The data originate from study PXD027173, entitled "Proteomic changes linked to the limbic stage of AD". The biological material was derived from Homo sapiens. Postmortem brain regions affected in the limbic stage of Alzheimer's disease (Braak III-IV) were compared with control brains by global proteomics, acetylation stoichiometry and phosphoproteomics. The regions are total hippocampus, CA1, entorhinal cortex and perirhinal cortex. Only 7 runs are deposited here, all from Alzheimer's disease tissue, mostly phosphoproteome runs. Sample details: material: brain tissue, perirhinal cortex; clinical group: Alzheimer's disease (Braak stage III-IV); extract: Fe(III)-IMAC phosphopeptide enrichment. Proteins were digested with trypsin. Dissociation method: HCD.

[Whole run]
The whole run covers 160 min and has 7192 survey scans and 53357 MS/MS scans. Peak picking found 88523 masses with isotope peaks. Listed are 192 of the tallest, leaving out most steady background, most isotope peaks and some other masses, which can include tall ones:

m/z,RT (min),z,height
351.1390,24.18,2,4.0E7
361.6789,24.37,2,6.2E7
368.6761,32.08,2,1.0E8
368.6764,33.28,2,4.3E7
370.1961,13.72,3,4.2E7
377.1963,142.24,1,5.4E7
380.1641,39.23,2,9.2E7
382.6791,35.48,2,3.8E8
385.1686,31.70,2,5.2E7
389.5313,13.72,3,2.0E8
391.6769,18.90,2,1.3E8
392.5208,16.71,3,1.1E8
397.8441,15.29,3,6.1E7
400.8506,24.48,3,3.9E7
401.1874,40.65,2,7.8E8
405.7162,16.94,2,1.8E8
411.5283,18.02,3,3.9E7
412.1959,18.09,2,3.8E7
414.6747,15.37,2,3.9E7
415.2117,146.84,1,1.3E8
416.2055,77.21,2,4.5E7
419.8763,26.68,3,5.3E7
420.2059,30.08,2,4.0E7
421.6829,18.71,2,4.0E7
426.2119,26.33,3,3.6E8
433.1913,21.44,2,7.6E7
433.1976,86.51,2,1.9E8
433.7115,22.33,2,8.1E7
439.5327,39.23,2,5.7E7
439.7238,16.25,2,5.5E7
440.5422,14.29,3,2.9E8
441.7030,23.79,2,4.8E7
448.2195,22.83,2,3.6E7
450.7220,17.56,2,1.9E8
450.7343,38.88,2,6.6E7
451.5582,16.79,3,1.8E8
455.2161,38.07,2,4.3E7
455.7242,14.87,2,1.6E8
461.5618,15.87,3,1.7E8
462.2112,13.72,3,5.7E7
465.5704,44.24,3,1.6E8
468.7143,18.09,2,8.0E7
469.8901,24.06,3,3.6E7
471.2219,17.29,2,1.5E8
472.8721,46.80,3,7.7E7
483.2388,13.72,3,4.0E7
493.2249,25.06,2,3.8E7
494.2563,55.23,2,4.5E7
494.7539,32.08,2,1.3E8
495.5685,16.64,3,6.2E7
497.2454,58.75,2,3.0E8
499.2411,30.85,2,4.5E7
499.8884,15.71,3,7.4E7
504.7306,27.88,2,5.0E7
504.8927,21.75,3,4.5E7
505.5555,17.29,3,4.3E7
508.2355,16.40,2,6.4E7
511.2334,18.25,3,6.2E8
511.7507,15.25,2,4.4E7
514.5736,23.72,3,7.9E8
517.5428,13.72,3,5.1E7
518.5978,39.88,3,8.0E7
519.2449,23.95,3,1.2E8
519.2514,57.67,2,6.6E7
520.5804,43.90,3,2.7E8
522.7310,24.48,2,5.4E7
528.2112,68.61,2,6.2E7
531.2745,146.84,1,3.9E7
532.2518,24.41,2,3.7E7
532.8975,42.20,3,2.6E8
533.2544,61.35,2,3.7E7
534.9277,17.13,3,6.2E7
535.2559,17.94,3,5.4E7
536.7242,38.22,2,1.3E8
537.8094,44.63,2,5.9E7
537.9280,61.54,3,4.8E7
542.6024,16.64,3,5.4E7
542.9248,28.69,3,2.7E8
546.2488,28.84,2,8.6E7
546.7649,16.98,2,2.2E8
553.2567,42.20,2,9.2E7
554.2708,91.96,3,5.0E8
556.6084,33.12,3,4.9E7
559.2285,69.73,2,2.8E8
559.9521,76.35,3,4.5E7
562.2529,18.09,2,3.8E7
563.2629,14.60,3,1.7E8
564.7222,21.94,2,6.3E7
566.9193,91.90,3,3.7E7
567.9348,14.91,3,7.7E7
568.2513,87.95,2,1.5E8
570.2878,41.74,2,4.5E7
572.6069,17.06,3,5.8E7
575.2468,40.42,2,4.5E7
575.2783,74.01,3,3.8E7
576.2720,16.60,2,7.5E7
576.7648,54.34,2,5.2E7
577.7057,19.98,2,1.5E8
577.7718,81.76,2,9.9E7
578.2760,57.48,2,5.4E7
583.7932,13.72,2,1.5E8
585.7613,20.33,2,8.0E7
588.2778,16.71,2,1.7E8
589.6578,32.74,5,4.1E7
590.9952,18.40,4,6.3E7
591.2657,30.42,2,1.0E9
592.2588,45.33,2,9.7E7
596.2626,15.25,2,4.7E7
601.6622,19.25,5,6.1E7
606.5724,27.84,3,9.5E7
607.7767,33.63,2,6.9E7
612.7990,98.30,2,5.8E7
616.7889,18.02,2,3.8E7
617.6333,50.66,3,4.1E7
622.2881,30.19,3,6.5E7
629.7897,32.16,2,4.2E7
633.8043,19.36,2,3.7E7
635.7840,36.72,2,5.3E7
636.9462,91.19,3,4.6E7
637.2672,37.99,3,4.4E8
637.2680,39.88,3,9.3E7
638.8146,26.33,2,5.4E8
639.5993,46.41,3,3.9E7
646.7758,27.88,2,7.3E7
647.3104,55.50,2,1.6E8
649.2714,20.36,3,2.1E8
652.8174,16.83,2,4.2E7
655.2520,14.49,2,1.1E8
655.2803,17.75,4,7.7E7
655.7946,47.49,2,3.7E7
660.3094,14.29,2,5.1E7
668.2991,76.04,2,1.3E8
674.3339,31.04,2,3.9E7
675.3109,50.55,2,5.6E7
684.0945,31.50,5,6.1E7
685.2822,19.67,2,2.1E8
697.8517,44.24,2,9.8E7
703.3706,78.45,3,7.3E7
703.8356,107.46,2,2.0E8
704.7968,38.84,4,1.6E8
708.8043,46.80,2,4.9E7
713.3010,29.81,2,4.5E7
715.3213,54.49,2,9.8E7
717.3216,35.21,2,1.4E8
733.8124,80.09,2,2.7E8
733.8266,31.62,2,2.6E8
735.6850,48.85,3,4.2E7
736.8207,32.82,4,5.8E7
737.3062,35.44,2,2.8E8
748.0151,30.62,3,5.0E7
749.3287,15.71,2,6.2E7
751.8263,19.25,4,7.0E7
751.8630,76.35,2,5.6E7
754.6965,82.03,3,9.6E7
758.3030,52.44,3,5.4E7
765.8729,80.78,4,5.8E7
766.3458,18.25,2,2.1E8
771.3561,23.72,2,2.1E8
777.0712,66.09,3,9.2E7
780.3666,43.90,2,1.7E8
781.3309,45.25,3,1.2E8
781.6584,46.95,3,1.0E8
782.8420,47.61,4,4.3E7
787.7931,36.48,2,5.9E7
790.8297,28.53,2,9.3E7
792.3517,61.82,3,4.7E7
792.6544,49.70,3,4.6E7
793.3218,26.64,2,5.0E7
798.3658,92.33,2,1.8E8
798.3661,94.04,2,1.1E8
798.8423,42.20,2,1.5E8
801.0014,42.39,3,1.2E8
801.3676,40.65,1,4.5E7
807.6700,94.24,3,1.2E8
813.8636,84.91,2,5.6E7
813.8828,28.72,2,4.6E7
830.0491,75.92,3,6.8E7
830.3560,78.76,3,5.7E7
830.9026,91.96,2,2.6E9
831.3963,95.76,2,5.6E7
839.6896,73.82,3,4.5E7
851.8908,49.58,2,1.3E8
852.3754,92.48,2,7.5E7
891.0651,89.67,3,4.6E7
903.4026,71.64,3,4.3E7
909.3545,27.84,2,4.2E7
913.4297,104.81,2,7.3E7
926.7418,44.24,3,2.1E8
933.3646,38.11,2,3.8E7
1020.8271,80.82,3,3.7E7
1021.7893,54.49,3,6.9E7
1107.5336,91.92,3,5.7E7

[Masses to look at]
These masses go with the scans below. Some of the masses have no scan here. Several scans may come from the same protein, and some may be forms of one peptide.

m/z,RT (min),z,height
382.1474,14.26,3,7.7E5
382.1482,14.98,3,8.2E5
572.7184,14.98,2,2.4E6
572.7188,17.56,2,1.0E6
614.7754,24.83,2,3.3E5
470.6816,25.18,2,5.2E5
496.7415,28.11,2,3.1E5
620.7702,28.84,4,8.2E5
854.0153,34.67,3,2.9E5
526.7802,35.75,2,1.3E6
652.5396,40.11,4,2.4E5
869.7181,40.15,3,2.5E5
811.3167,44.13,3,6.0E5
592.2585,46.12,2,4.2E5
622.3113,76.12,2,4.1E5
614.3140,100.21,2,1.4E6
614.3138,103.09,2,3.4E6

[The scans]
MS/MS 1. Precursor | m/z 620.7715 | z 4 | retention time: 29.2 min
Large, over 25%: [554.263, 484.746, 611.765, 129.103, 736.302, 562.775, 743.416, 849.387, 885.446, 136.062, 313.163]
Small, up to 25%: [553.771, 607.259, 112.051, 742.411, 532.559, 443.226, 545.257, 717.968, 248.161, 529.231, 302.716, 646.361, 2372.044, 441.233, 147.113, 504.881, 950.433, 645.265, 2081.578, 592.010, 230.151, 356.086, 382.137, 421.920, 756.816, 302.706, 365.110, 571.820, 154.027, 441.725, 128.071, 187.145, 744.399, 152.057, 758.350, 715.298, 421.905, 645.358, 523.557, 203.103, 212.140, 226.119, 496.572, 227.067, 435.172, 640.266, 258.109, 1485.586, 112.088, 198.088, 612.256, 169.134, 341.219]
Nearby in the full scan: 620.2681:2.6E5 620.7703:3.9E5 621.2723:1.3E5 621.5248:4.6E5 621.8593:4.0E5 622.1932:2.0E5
Peak annotations:
y1-18: 129.103
y1: 147.113
y2-18: 230.151
y2: 248.161
y5: 607.259
b13^2+: 715.298
y6: 736.302
b14-18^2+: 756.816
y7: 849.387
y8: 950.433
Rank 1: KSDGVKES(ph)SESTNTTIEDEDTK
Assignment confidence: 30%
Other candidates: KSDGVKESS(ph)ESTNTTIEDEDTK - 25%; KSDGVKESSES(ph)TNTTIEDEDTK - 20%; KSDGVKESSEST(ph)NTTIEDEDTK - 5%; something else - 20%
Source protein: Calcium/calmodulin-dependent protein kinase type II subunit alpha (CAMK2A, Q9UQM7)

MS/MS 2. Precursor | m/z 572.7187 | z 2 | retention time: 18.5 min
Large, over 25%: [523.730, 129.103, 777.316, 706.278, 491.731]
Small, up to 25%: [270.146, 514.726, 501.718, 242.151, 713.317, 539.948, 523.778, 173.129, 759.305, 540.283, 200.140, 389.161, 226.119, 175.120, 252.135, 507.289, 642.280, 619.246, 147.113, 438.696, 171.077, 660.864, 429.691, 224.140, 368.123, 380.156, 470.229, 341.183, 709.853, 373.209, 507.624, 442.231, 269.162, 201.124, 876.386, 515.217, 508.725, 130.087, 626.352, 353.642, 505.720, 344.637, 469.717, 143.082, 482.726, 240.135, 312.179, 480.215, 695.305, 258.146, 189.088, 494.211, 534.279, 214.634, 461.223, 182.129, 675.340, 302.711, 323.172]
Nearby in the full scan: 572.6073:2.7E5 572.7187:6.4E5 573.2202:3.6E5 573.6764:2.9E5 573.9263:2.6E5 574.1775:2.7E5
Peak annotations:
b2-98: 171.077
y1: 175.120
internal-VAS-18: 240.135
internal-VAS: 258.146
b3-98: 270.146
y2: 312.179
b4-98: 341.183
y5-18^2+: 344.637
y5^2+: 353.642
b3: 368.123
y6-18^2+: 380.156
y6^2+: 389.161
y7-18^2+: 429.691
y7^2+: 438.696
y8-98^2+: 480.215
p-98^2+: 523.730
y4: 619.246
y5-64: 642.280
y5: 706.278
y6-64: 713.317
y6-18: 759.305
y6: 777.316
y7: 876.386
Rank 1: ST(ph)VASC(cam)M(ox)HR
Assignment confidence: 90%
Other candidates: S(ph)TVASC(cam)M(ox)HR - 10%
Source protein: Calcium/calmodulin-dependent protein kinase type II subunit alpha (CAMK2A, Q9UQM7)

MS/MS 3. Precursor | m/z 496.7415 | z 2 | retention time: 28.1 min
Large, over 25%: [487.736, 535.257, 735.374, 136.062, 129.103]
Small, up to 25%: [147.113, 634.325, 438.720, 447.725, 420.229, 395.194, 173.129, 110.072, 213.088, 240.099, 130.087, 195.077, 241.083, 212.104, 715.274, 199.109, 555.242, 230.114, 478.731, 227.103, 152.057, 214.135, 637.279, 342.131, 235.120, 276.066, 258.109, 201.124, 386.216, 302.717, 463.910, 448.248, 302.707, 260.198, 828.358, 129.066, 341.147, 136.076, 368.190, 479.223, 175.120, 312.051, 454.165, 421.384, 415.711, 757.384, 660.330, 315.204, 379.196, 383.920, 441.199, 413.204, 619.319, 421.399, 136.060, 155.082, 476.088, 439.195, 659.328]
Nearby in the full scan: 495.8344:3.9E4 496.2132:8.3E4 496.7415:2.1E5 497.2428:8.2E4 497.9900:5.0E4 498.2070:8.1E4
Peak annotations:
y1-18: 129.103
y1-17: 130.087
y1: 147.113
internal-TV-28: 173.129
internal-TV: 201.124
a2: 230.114
b2-18: 240.099
b2-17: 241.083
b2: 258.109
y2: 260.198
internal-DC(cam): 276.066
b3-18: 341.147
b3-17: 342.131
y6^2+: 368.190
y3: 420.229
b4-17: 441.199
p-18^2+: 487.736
y4: 535.257
b5-18: 555.242
y5: 634.325
b6-18: 715.274
y6: 735.374
b7-18: 828.358
Rank 1: QETVDC(cam)LK
Assignment confidence: 99%
Other candidates: -
Source protein: Calcium/calmodulin-dependent protein kinase type II subunit alpha (CAMK2A, Q9UQM7) (or a close relative)

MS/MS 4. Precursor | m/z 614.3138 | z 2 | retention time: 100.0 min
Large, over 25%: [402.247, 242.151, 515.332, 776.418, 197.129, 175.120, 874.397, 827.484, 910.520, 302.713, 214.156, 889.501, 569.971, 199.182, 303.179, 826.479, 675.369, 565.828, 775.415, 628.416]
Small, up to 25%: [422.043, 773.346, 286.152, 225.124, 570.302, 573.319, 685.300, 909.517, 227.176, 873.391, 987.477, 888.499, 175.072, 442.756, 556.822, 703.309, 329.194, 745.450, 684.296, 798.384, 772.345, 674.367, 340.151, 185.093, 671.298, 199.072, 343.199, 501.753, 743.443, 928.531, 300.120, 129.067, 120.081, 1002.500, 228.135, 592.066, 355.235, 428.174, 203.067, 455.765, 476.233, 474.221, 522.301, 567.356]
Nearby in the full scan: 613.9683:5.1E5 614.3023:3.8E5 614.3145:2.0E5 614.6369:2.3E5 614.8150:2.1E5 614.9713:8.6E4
Peak annotations:
b2: 129.067
y1: 175.120
a3: 214.156
b3: 242.151
y3-98: 329.194
b4: 355.235
y5-98: 573.319
y5: 671.298
y6-98: 674.367
y6: 772.345
y7-98: 775.415
y7: 873.391
y8-98: 888.499
Rank 1: GAILTTMLAT(ph)R
Assignment confidence: 99%
Other candidates: -
Source protein: Calcium/calmodulin-dependent protein kinase type II subunit alpha (CAMK2A, Q9UQM7) (or a close relative)

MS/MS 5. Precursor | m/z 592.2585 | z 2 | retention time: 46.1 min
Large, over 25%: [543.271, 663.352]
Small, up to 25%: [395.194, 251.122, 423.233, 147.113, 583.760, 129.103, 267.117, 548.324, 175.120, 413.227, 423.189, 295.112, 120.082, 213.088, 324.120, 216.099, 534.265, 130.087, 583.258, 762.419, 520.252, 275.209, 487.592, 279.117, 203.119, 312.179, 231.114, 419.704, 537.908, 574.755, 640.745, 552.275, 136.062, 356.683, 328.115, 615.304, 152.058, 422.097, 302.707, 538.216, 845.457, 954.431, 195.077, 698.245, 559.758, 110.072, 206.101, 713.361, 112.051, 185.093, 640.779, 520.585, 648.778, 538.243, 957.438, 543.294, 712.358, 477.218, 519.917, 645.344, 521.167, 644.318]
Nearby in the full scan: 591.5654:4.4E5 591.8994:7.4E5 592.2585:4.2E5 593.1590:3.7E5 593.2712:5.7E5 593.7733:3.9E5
Peak annotations:
y1-18: 129.103
y1-17: 130.087
y1: 147.113
a2: 213.088
y2: 275.209
b3-98: 324.120
b3: 422.097
b4-98: 423.189
y7-98^2+: 423.233
b4: 521.167
b5-98: 538.216
p-98^2+: 543.271
y4: 548.324
p-18^2+: 583.258
y5-18: 645.344
y5: 663.352
b6-98: 698.245
y6: 762.419
y7-98: 845.457
Rank 1: (pyro)-QET(ph)VDC(cam)LKK
Assignment confidence: 99%
Other candidates: -
Source protein: Calcium/calmodulin-dependent protein kinase type II subunit alpha (CAMK2A, Q9UQM7) (or a close relative)

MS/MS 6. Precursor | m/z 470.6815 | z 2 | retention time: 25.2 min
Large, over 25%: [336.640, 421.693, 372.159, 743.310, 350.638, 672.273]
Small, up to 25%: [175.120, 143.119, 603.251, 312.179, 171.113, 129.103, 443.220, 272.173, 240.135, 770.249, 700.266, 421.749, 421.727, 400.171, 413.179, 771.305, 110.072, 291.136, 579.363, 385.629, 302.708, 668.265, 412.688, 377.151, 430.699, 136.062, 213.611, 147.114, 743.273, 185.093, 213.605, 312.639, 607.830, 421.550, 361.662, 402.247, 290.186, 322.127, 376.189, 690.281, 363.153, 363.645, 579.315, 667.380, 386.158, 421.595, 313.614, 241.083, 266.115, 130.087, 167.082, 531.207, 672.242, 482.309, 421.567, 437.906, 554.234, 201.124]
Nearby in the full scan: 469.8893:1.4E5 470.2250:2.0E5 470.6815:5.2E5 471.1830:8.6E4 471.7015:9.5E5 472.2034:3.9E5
Peak annotations:
imm. H: 110.072
a2: 143.119
b2: 171.113
y1: 175.120
b3-98: 240.135
y2: 312.179
y5-98^2+: 336.640
y6-98^2+: 372.159
y5^2+: 385.629
p-98^2+: 421.693
y3: 443.220
b5-98: 531.207
y4: 603.251
b6-98: 668.265
y5-98: 672.273
y6-98: 743.310
y5: 770.249
Rank 1: VAS(ph)C(cam)MHR
Assignment confidence: 99%
Other candidates: -
Source protein: Calcium/calmodulin-dependent protein kinase type II subunit alpha (CAMK2A, Q9UQM7)

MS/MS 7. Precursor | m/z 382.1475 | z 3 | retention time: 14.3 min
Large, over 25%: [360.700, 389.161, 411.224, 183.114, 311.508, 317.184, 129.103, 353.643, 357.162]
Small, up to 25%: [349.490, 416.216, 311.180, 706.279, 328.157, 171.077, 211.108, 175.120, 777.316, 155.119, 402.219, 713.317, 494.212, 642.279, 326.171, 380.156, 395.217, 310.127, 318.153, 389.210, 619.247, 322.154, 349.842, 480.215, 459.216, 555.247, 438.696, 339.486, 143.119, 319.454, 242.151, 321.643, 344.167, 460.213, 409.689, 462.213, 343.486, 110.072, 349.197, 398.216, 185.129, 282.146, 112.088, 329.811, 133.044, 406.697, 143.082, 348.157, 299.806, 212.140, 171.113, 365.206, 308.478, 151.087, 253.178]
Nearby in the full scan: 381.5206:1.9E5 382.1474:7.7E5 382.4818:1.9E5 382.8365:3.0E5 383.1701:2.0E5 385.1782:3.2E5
Peak annotations:
imm. H: 110.072
imm. R-17: 112.088
imm. C(cam): 133.044
b2-98: 171.077
y1: 175.120
y4^2+: 310.127
y5-64^2+: 321.643
p-98^3+: 349.490
y5^2+: 353.643
y6-64^2+: 357.162
y6-18^2+: 380.156
y6^2+: 389.161
y3-64: 395.217
y7-64^2+: 406.697
y7^2+: 438.696
y3: 459.216
y8-98^2+: 480.215
y4-64: 555.247
y4: 619.247
y5-64: 642.279
y5: 706.279
y6-64: 713.317
y6: 777.316
Rank 1: ST(ph)VASC(cam)M(ox)HR
Assignment confidence: 50%
Other candidates: S(ph)TVASC(cam)M(ox)HR - 50%
Source protein: Calcium/calmodulin-dependent protein kinase type II subunit alpha (CAMK2A, Q9UQM7)

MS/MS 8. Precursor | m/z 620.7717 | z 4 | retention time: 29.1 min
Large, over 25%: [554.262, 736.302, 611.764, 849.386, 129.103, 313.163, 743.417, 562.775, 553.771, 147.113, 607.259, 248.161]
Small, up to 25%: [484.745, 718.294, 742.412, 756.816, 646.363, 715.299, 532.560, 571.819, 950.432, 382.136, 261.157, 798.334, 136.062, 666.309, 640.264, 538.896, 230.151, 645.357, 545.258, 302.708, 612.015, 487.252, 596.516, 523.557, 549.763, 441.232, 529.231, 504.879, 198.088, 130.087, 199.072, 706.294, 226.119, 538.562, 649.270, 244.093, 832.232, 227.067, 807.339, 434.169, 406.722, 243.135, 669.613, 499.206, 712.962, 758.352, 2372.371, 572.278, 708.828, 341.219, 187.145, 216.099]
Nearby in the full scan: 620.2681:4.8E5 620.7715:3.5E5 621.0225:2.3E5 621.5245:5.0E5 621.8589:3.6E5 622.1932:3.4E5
Peak annotations:
y1-18: 129.103
y1-17: 130.087
y1: 147.113
y2-18: 230.151
y2: 248.161
b5: 487.252
y5: 607.259
b12-18^2+: 649.270
b13-98^2+: 666.309
b13-18^2+: 706.294
b13^2+: 715.299
y6-18: 718.294
y6: 736.302
b14-18^2+: 756.816
b15-18^2+: 807.339
y7: 849.386
y8: 950.432
Rank 1: KSDGVKESS(ph)ESTNTTIEDEDTK
Assignment confidence: 30%
Other candidates: KSDGVKES(ph)SESTNTTIEDEDTK - 25%; KSDGVKESSES(ph)TNTTIEDEDTK - 25%; KSDGVKESSEST(ph)NTTIEDEDTK - 5%
Source protein: Calcium/calmodulin-dependent protein kinase type II subunit alpha (CAMK2A, Q9UQM7)

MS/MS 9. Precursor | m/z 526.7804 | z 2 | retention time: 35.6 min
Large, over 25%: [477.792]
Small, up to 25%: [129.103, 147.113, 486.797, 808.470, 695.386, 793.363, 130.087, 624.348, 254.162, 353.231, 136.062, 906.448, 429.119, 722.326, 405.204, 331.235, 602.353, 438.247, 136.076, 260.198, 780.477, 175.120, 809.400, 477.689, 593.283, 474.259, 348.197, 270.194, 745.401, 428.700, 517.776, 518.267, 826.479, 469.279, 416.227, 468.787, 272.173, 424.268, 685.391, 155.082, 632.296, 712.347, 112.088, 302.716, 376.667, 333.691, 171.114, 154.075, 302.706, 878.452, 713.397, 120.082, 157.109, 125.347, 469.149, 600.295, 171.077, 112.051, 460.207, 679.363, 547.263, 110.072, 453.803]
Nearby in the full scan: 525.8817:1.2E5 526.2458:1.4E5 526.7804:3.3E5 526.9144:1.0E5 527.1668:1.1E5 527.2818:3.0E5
Peak annotations:
imm. R-17: 112.088
y1-18: 129.103
y1-17: 130.087
y1: 147.113
y2: 260.198
b2: 270.194
y3: 331.235
b7-98^2+: 348.197
b3-98: 353.231
b4-98: 424.268
p-98^2+: 477.792
p-18^2+: 517.776
p-17^2+: 518.267
b5: 593.283
y6: 602.353
b6-98: 624.348
y7-98: 685.391
b7-98: 695.386
b6: 722.326
b7: 793.363
b8-98: 808.470
a8: 878.452
b8: 906.448
Rank 1: RIT(ph)AAEALK
Assignment confidence: 99%
Other candidates: -
Source protein: Calcium/calmodulin-dependent protein kinase type II subunit alpha (CAMK2A, Q9UQM7)

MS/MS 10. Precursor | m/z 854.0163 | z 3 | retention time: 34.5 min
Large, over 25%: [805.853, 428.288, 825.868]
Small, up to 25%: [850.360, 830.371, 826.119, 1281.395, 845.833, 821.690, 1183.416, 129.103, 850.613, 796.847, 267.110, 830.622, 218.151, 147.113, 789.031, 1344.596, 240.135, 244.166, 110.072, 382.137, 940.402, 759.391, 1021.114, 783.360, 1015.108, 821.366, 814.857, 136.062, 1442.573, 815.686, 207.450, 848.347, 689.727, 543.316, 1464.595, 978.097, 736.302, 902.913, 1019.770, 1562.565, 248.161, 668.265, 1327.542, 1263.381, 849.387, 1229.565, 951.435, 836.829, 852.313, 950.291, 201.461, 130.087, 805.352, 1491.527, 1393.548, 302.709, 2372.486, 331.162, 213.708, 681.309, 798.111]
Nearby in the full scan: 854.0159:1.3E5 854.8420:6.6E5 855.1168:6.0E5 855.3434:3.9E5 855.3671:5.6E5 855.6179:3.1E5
Peak annotations: -
Rank 1: no peptide assigned

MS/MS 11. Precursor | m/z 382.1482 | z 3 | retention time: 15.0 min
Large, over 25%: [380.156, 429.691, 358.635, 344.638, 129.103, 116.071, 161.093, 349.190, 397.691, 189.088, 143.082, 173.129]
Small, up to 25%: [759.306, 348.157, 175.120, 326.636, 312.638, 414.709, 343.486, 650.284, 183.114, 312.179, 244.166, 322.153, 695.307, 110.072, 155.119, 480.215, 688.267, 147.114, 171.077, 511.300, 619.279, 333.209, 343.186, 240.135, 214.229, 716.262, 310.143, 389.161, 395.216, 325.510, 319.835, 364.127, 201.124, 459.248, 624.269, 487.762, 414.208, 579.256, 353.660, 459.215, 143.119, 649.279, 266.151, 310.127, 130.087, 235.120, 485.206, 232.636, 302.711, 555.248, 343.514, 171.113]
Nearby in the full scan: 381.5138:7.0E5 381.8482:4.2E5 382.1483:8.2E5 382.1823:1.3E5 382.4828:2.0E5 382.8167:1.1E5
Peak annotations:
imm. H: 110.072
a2: 161.093
b2-18: 171.077
y1: 175.120
b2: 189.088
y4^2+: 310.127
y2: 312.179
y5-98^2+: 344.638
y6-98^2+: 380.156
y3-64: 395.216
y7-98^2+: 429.691
y3: 459.215
y8-98^2+: 480.215
y4-64: 555.248
y5-98: 688.267
y6-98: 759.306
Rank 1: STVAS(ph)C(cam)M(ox)HR
Assignment confidence: 99%
Other candidates: -
Source protein: Calcium/calmodulin-dependent protein kinase type II subunit alpha (CAMK2A, Q9UQM7)

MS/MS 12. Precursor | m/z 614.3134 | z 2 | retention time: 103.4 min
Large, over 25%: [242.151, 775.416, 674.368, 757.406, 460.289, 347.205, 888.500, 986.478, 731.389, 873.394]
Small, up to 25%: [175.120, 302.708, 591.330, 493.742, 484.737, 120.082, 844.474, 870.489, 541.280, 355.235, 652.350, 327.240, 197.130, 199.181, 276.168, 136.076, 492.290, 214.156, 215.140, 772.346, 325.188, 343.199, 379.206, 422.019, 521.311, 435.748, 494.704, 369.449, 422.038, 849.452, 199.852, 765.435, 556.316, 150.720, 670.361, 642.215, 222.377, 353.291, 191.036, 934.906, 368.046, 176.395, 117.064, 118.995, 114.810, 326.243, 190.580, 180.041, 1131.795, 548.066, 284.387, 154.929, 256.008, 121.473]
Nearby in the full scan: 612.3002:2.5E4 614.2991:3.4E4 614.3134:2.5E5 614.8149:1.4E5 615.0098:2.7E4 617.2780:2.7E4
Same precursor as scan 4, but 3 min later. A modification may sit on another residue here, which would move the fragments between the two sites. Shared peaks include that scan's b3, b4, y1, y6 and y7.
Peak annotations:
y1: 175.120
internal-LT-18: 197.130
a3: 214.156
internal-LT: 215.140
b3: 242.151
y2: 276.168
a4: 327.240
y3: 347.205
b4: 355.235
y4: 460.289
y8-18^2+: 484.737
y8^2+: 493.742
y9-18^2+: 541.280
y5: 591.330
b7-98: 670.361
y6-98: 674.368
y6: 772.346
y7-98: 775.416
y7: 873.394
y8-98: 888.500
y8: 986.478
Rank 1: GAILTT(ph)MLATR
Assignment confidence: 99%
Other candidates: -
Source protein: Calcium/calmodulin-dependent protein kinase type II subunit alpha (CAMK2A, Q9UQM7) (or a close relative)

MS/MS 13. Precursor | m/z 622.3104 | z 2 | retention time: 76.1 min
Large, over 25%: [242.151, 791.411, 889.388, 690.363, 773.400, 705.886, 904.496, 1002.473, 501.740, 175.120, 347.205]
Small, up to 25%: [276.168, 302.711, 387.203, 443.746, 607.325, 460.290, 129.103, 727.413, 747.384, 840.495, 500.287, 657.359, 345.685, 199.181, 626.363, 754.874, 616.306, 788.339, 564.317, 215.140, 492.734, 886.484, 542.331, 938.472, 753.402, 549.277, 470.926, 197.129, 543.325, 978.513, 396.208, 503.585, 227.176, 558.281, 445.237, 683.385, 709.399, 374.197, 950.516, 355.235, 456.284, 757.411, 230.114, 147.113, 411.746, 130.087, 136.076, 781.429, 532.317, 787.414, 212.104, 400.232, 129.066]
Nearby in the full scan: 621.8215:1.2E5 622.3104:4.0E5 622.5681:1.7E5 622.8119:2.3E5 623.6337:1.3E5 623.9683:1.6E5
Against scan 4, this peptide measures about 15.99 Da heavier. The peaks in common include scan 4's b2, b3, b4 and y1. Moved by the same mass: that scan's y6 to 788.339, y7 to 889.388.
Peak annotations:
b2: 129.066
y1: 175.120
internal-LT-18: 197.129
internal-IL-28: 199.181
internal-LT: 215.140
internal-IL: 227.176
b3: 242.151
y2: 276.168
y6-98^2+: 345.685
y3: 347.205
b4: 355.235
y7-98^2+: 396.208
b5: 456.284
y4: 460.290
y8-18^2+: 492.734
y8^2+: 501.740
y5-64: 543.325
y9-18^2+: 549.277
y9^2+: 558.281
y5: 607.325
y6-98: 690.363
y6: 788.339
y7-98: 791.411
y7: 889.388
y8-98: 904.496
y8-64: 938.472
y8: 1002.473
Rank 1: GAILTT(ph)M(ox)LATR
Assignment confidence: 99%
Other candidates: -
Source protein: Calcium/calmodulin-dependent protein kinase type II subunit alpha (CAMK2A, Q9UQM7) (or a close relative)

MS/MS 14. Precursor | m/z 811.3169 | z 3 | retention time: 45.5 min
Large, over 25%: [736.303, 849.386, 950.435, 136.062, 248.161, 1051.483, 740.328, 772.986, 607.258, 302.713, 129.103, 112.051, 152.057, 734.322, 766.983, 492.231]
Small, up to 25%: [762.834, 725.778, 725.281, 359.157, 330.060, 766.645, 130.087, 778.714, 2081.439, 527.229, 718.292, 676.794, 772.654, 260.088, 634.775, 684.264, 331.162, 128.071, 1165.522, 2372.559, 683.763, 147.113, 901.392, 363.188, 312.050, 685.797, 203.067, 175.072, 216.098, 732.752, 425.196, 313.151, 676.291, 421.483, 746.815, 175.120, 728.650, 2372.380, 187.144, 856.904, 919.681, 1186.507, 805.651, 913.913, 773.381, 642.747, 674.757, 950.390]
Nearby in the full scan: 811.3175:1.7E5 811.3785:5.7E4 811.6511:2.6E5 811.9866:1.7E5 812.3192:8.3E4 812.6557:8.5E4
Peak annotations:
y1-18: 129.103
y1-17: 130.087
y1: 147.113
a2: 175.072
b2: 203.067
internal-TN: 216.098
y2: 248.161
b3: 260.088
a4: 331.162
b4: 359.157
y3: 363.188
y7^2+: 425.196
y4: 492.231
y5: 607.258
y6-18: 718.292
b13-18^2+: 732.752
y6: 736.303
y7: 849.386
b9-98: 901.392
y8: 950.435
y9: 1051.483
y10: 1165.522
Rank 1: SDGVKES(ph)SES(ph)TNTTIEDEDTK
Assignment confidence: 50%
Other candidates: SDGVKESS(ph)ES(ph)TNTTIEDEDTK - 35%; SDGVKES(ph)SEST(ph)NTTIEDEDTK - 5%
Source protein: Calcium/calmodulin-dependent protein kinase type II subunit alpha (CAMK2A, Q9UQM7)

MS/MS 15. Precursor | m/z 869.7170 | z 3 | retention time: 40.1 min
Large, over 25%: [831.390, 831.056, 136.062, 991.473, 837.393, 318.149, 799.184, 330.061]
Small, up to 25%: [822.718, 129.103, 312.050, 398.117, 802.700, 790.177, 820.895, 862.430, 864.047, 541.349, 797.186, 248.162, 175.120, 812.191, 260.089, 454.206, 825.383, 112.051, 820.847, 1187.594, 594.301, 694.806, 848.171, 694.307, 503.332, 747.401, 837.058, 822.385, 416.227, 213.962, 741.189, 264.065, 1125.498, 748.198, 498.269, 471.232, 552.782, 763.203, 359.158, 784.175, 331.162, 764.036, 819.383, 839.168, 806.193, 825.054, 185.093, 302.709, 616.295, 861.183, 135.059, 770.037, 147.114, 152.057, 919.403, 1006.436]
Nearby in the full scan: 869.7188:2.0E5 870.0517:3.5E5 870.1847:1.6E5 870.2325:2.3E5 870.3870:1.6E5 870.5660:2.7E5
Peak annotations:
y1: 175.120
b3: 260.089
a4: 331.162
b4: 359.158
y4: 503.332
y9^2+: 552.782
y10-98^2+: 594.301
b6: 616.295
y6: 747.401
p-98^3+: 837.058
y7: 862.430
p-17^3+: 864.047
b9: 919.403
y8: 991.473
b10: 1006.436
y10-98: 1187.594
Rank 1: SDGVKESSESTNTT(ph)IEDEDTKVR
Assignment confidence: 85%
Other candidates: SDGVKESSESTNT(ph)TIEDEDTKVR - 5%
Source protein: Calcium/calmodulin-dependent protein kinase type II subunit alpha (CAMK2A, Q9UQM7)

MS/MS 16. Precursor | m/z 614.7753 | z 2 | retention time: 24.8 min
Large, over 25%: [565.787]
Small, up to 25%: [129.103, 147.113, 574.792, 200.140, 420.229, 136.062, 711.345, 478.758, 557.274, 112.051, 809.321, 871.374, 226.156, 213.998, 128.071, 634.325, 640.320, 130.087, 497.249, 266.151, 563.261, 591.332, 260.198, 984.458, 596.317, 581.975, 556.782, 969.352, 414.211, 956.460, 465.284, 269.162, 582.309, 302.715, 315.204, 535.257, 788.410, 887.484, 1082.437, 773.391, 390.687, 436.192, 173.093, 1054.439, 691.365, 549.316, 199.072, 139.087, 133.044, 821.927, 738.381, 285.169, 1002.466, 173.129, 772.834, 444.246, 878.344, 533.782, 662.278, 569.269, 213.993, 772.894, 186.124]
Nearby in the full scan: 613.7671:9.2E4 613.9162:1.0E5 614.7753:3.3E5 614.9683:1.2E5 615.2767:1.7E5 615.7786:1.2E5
Relative to scan 3, the neutral mass is about 236.07 Da heavier. Recurring here: scan 3's y1, y2, y3, y4 and y5.
Peak annotations:
y1-18: 129.103
y1-17: 130.087
imm. C(cam): 133.044
y1: 147.113
y2: 260.198
b2: 285.169
b3: 414.211
y3: 420.229
b7-98^2+: 436.192
b4-98: 497.249
y4: 535.257
p-98^2+: 565.787
b5-98: 596.317
y5: 634.325
b6-98: 711.345
b6: 809.321
b7-98: 871.374
b7: 969.352
b8-98: 984.458
y8-18: 1054.439
b8: 1082.437
Rank 1: RQET(ph)VDC(cam)LK
Assignment confidence: 99%
Other candidates: -
Source protein: Calcium/calmodulin-dependent protein kinase type II subunit alpha (CAMK2A, Q9UQM7) (or a close relative)

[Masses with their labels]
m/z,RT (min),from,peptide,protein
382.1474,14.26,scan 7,ST(ph)VASC(cam)M(ox)HR (site uncertain),CAMK2A
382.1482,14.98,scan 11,STVAS(ph)C(cam)M(ox)HR,CAMK2A
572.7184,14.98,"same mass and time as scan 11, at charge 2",STVAS(ph)C(cam)M(ox)HR,CAMK2A
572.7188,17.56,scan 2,ST(ph)VASC(cam)M(ox)HR (site uncertain),CAMK2A
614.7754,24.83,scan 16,RQET(ph)VDC(cam)LK,CAMK2A (or a close relative)
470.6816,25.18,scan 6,VAS(ph)C(cam)MHR,CAMK2A
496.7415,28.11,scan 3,QETVDC(cam)LK,CAMK2A (or a close relative)
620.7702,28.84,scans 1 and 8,KSDGVKES(ph)SESTNTTIEDEDTK (site uncertain),CAMK2A
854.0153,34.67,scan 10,not assigned,-
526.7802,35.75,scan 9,RIT(ph)AAEALK,CAMK2A
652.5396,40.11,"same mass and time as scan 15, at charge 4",SDGVKESSESTNTT(ph)IEDEDTKVR (site uncertain),CAMK2A
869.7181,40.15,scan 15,SDGVKESSESTNTT(ph)IEDEDTKVR (site uncertain),CAMK2A
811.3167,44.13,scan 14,SDGVKES(ph)SES(ph)TNTTIEDEDTK (site uncertain),CAMK2A
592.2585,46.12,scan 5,(pyro)-QET(ph)VDC(cam)LKK,CAMK2A (or a close relative)
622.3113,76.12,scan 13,GAILTT(ph)M(ox)LATR,CAMK2A (or a close relative)
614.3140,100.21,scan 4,GAILTTMLAT(ph)R,CAMK2A (or a close relative)
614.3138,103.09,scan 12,GAILTT(ph)MLATR,CAMK2A (or a close relative)

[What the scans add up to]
- Scans 1, 2, 3, 4, 5, 6, 7, 8, 9, 11, 12, 13, 14, 15 and 16: 10 peptides of Calcium/calmodulin-dependent protein kinase type II subunit alpha (CAMK2A, Q9UQM7). These scans cover residues 259-267, 275-292, 301-311 and 323-346 of its 478 residues. 4 of the peptides could also come from a close relative.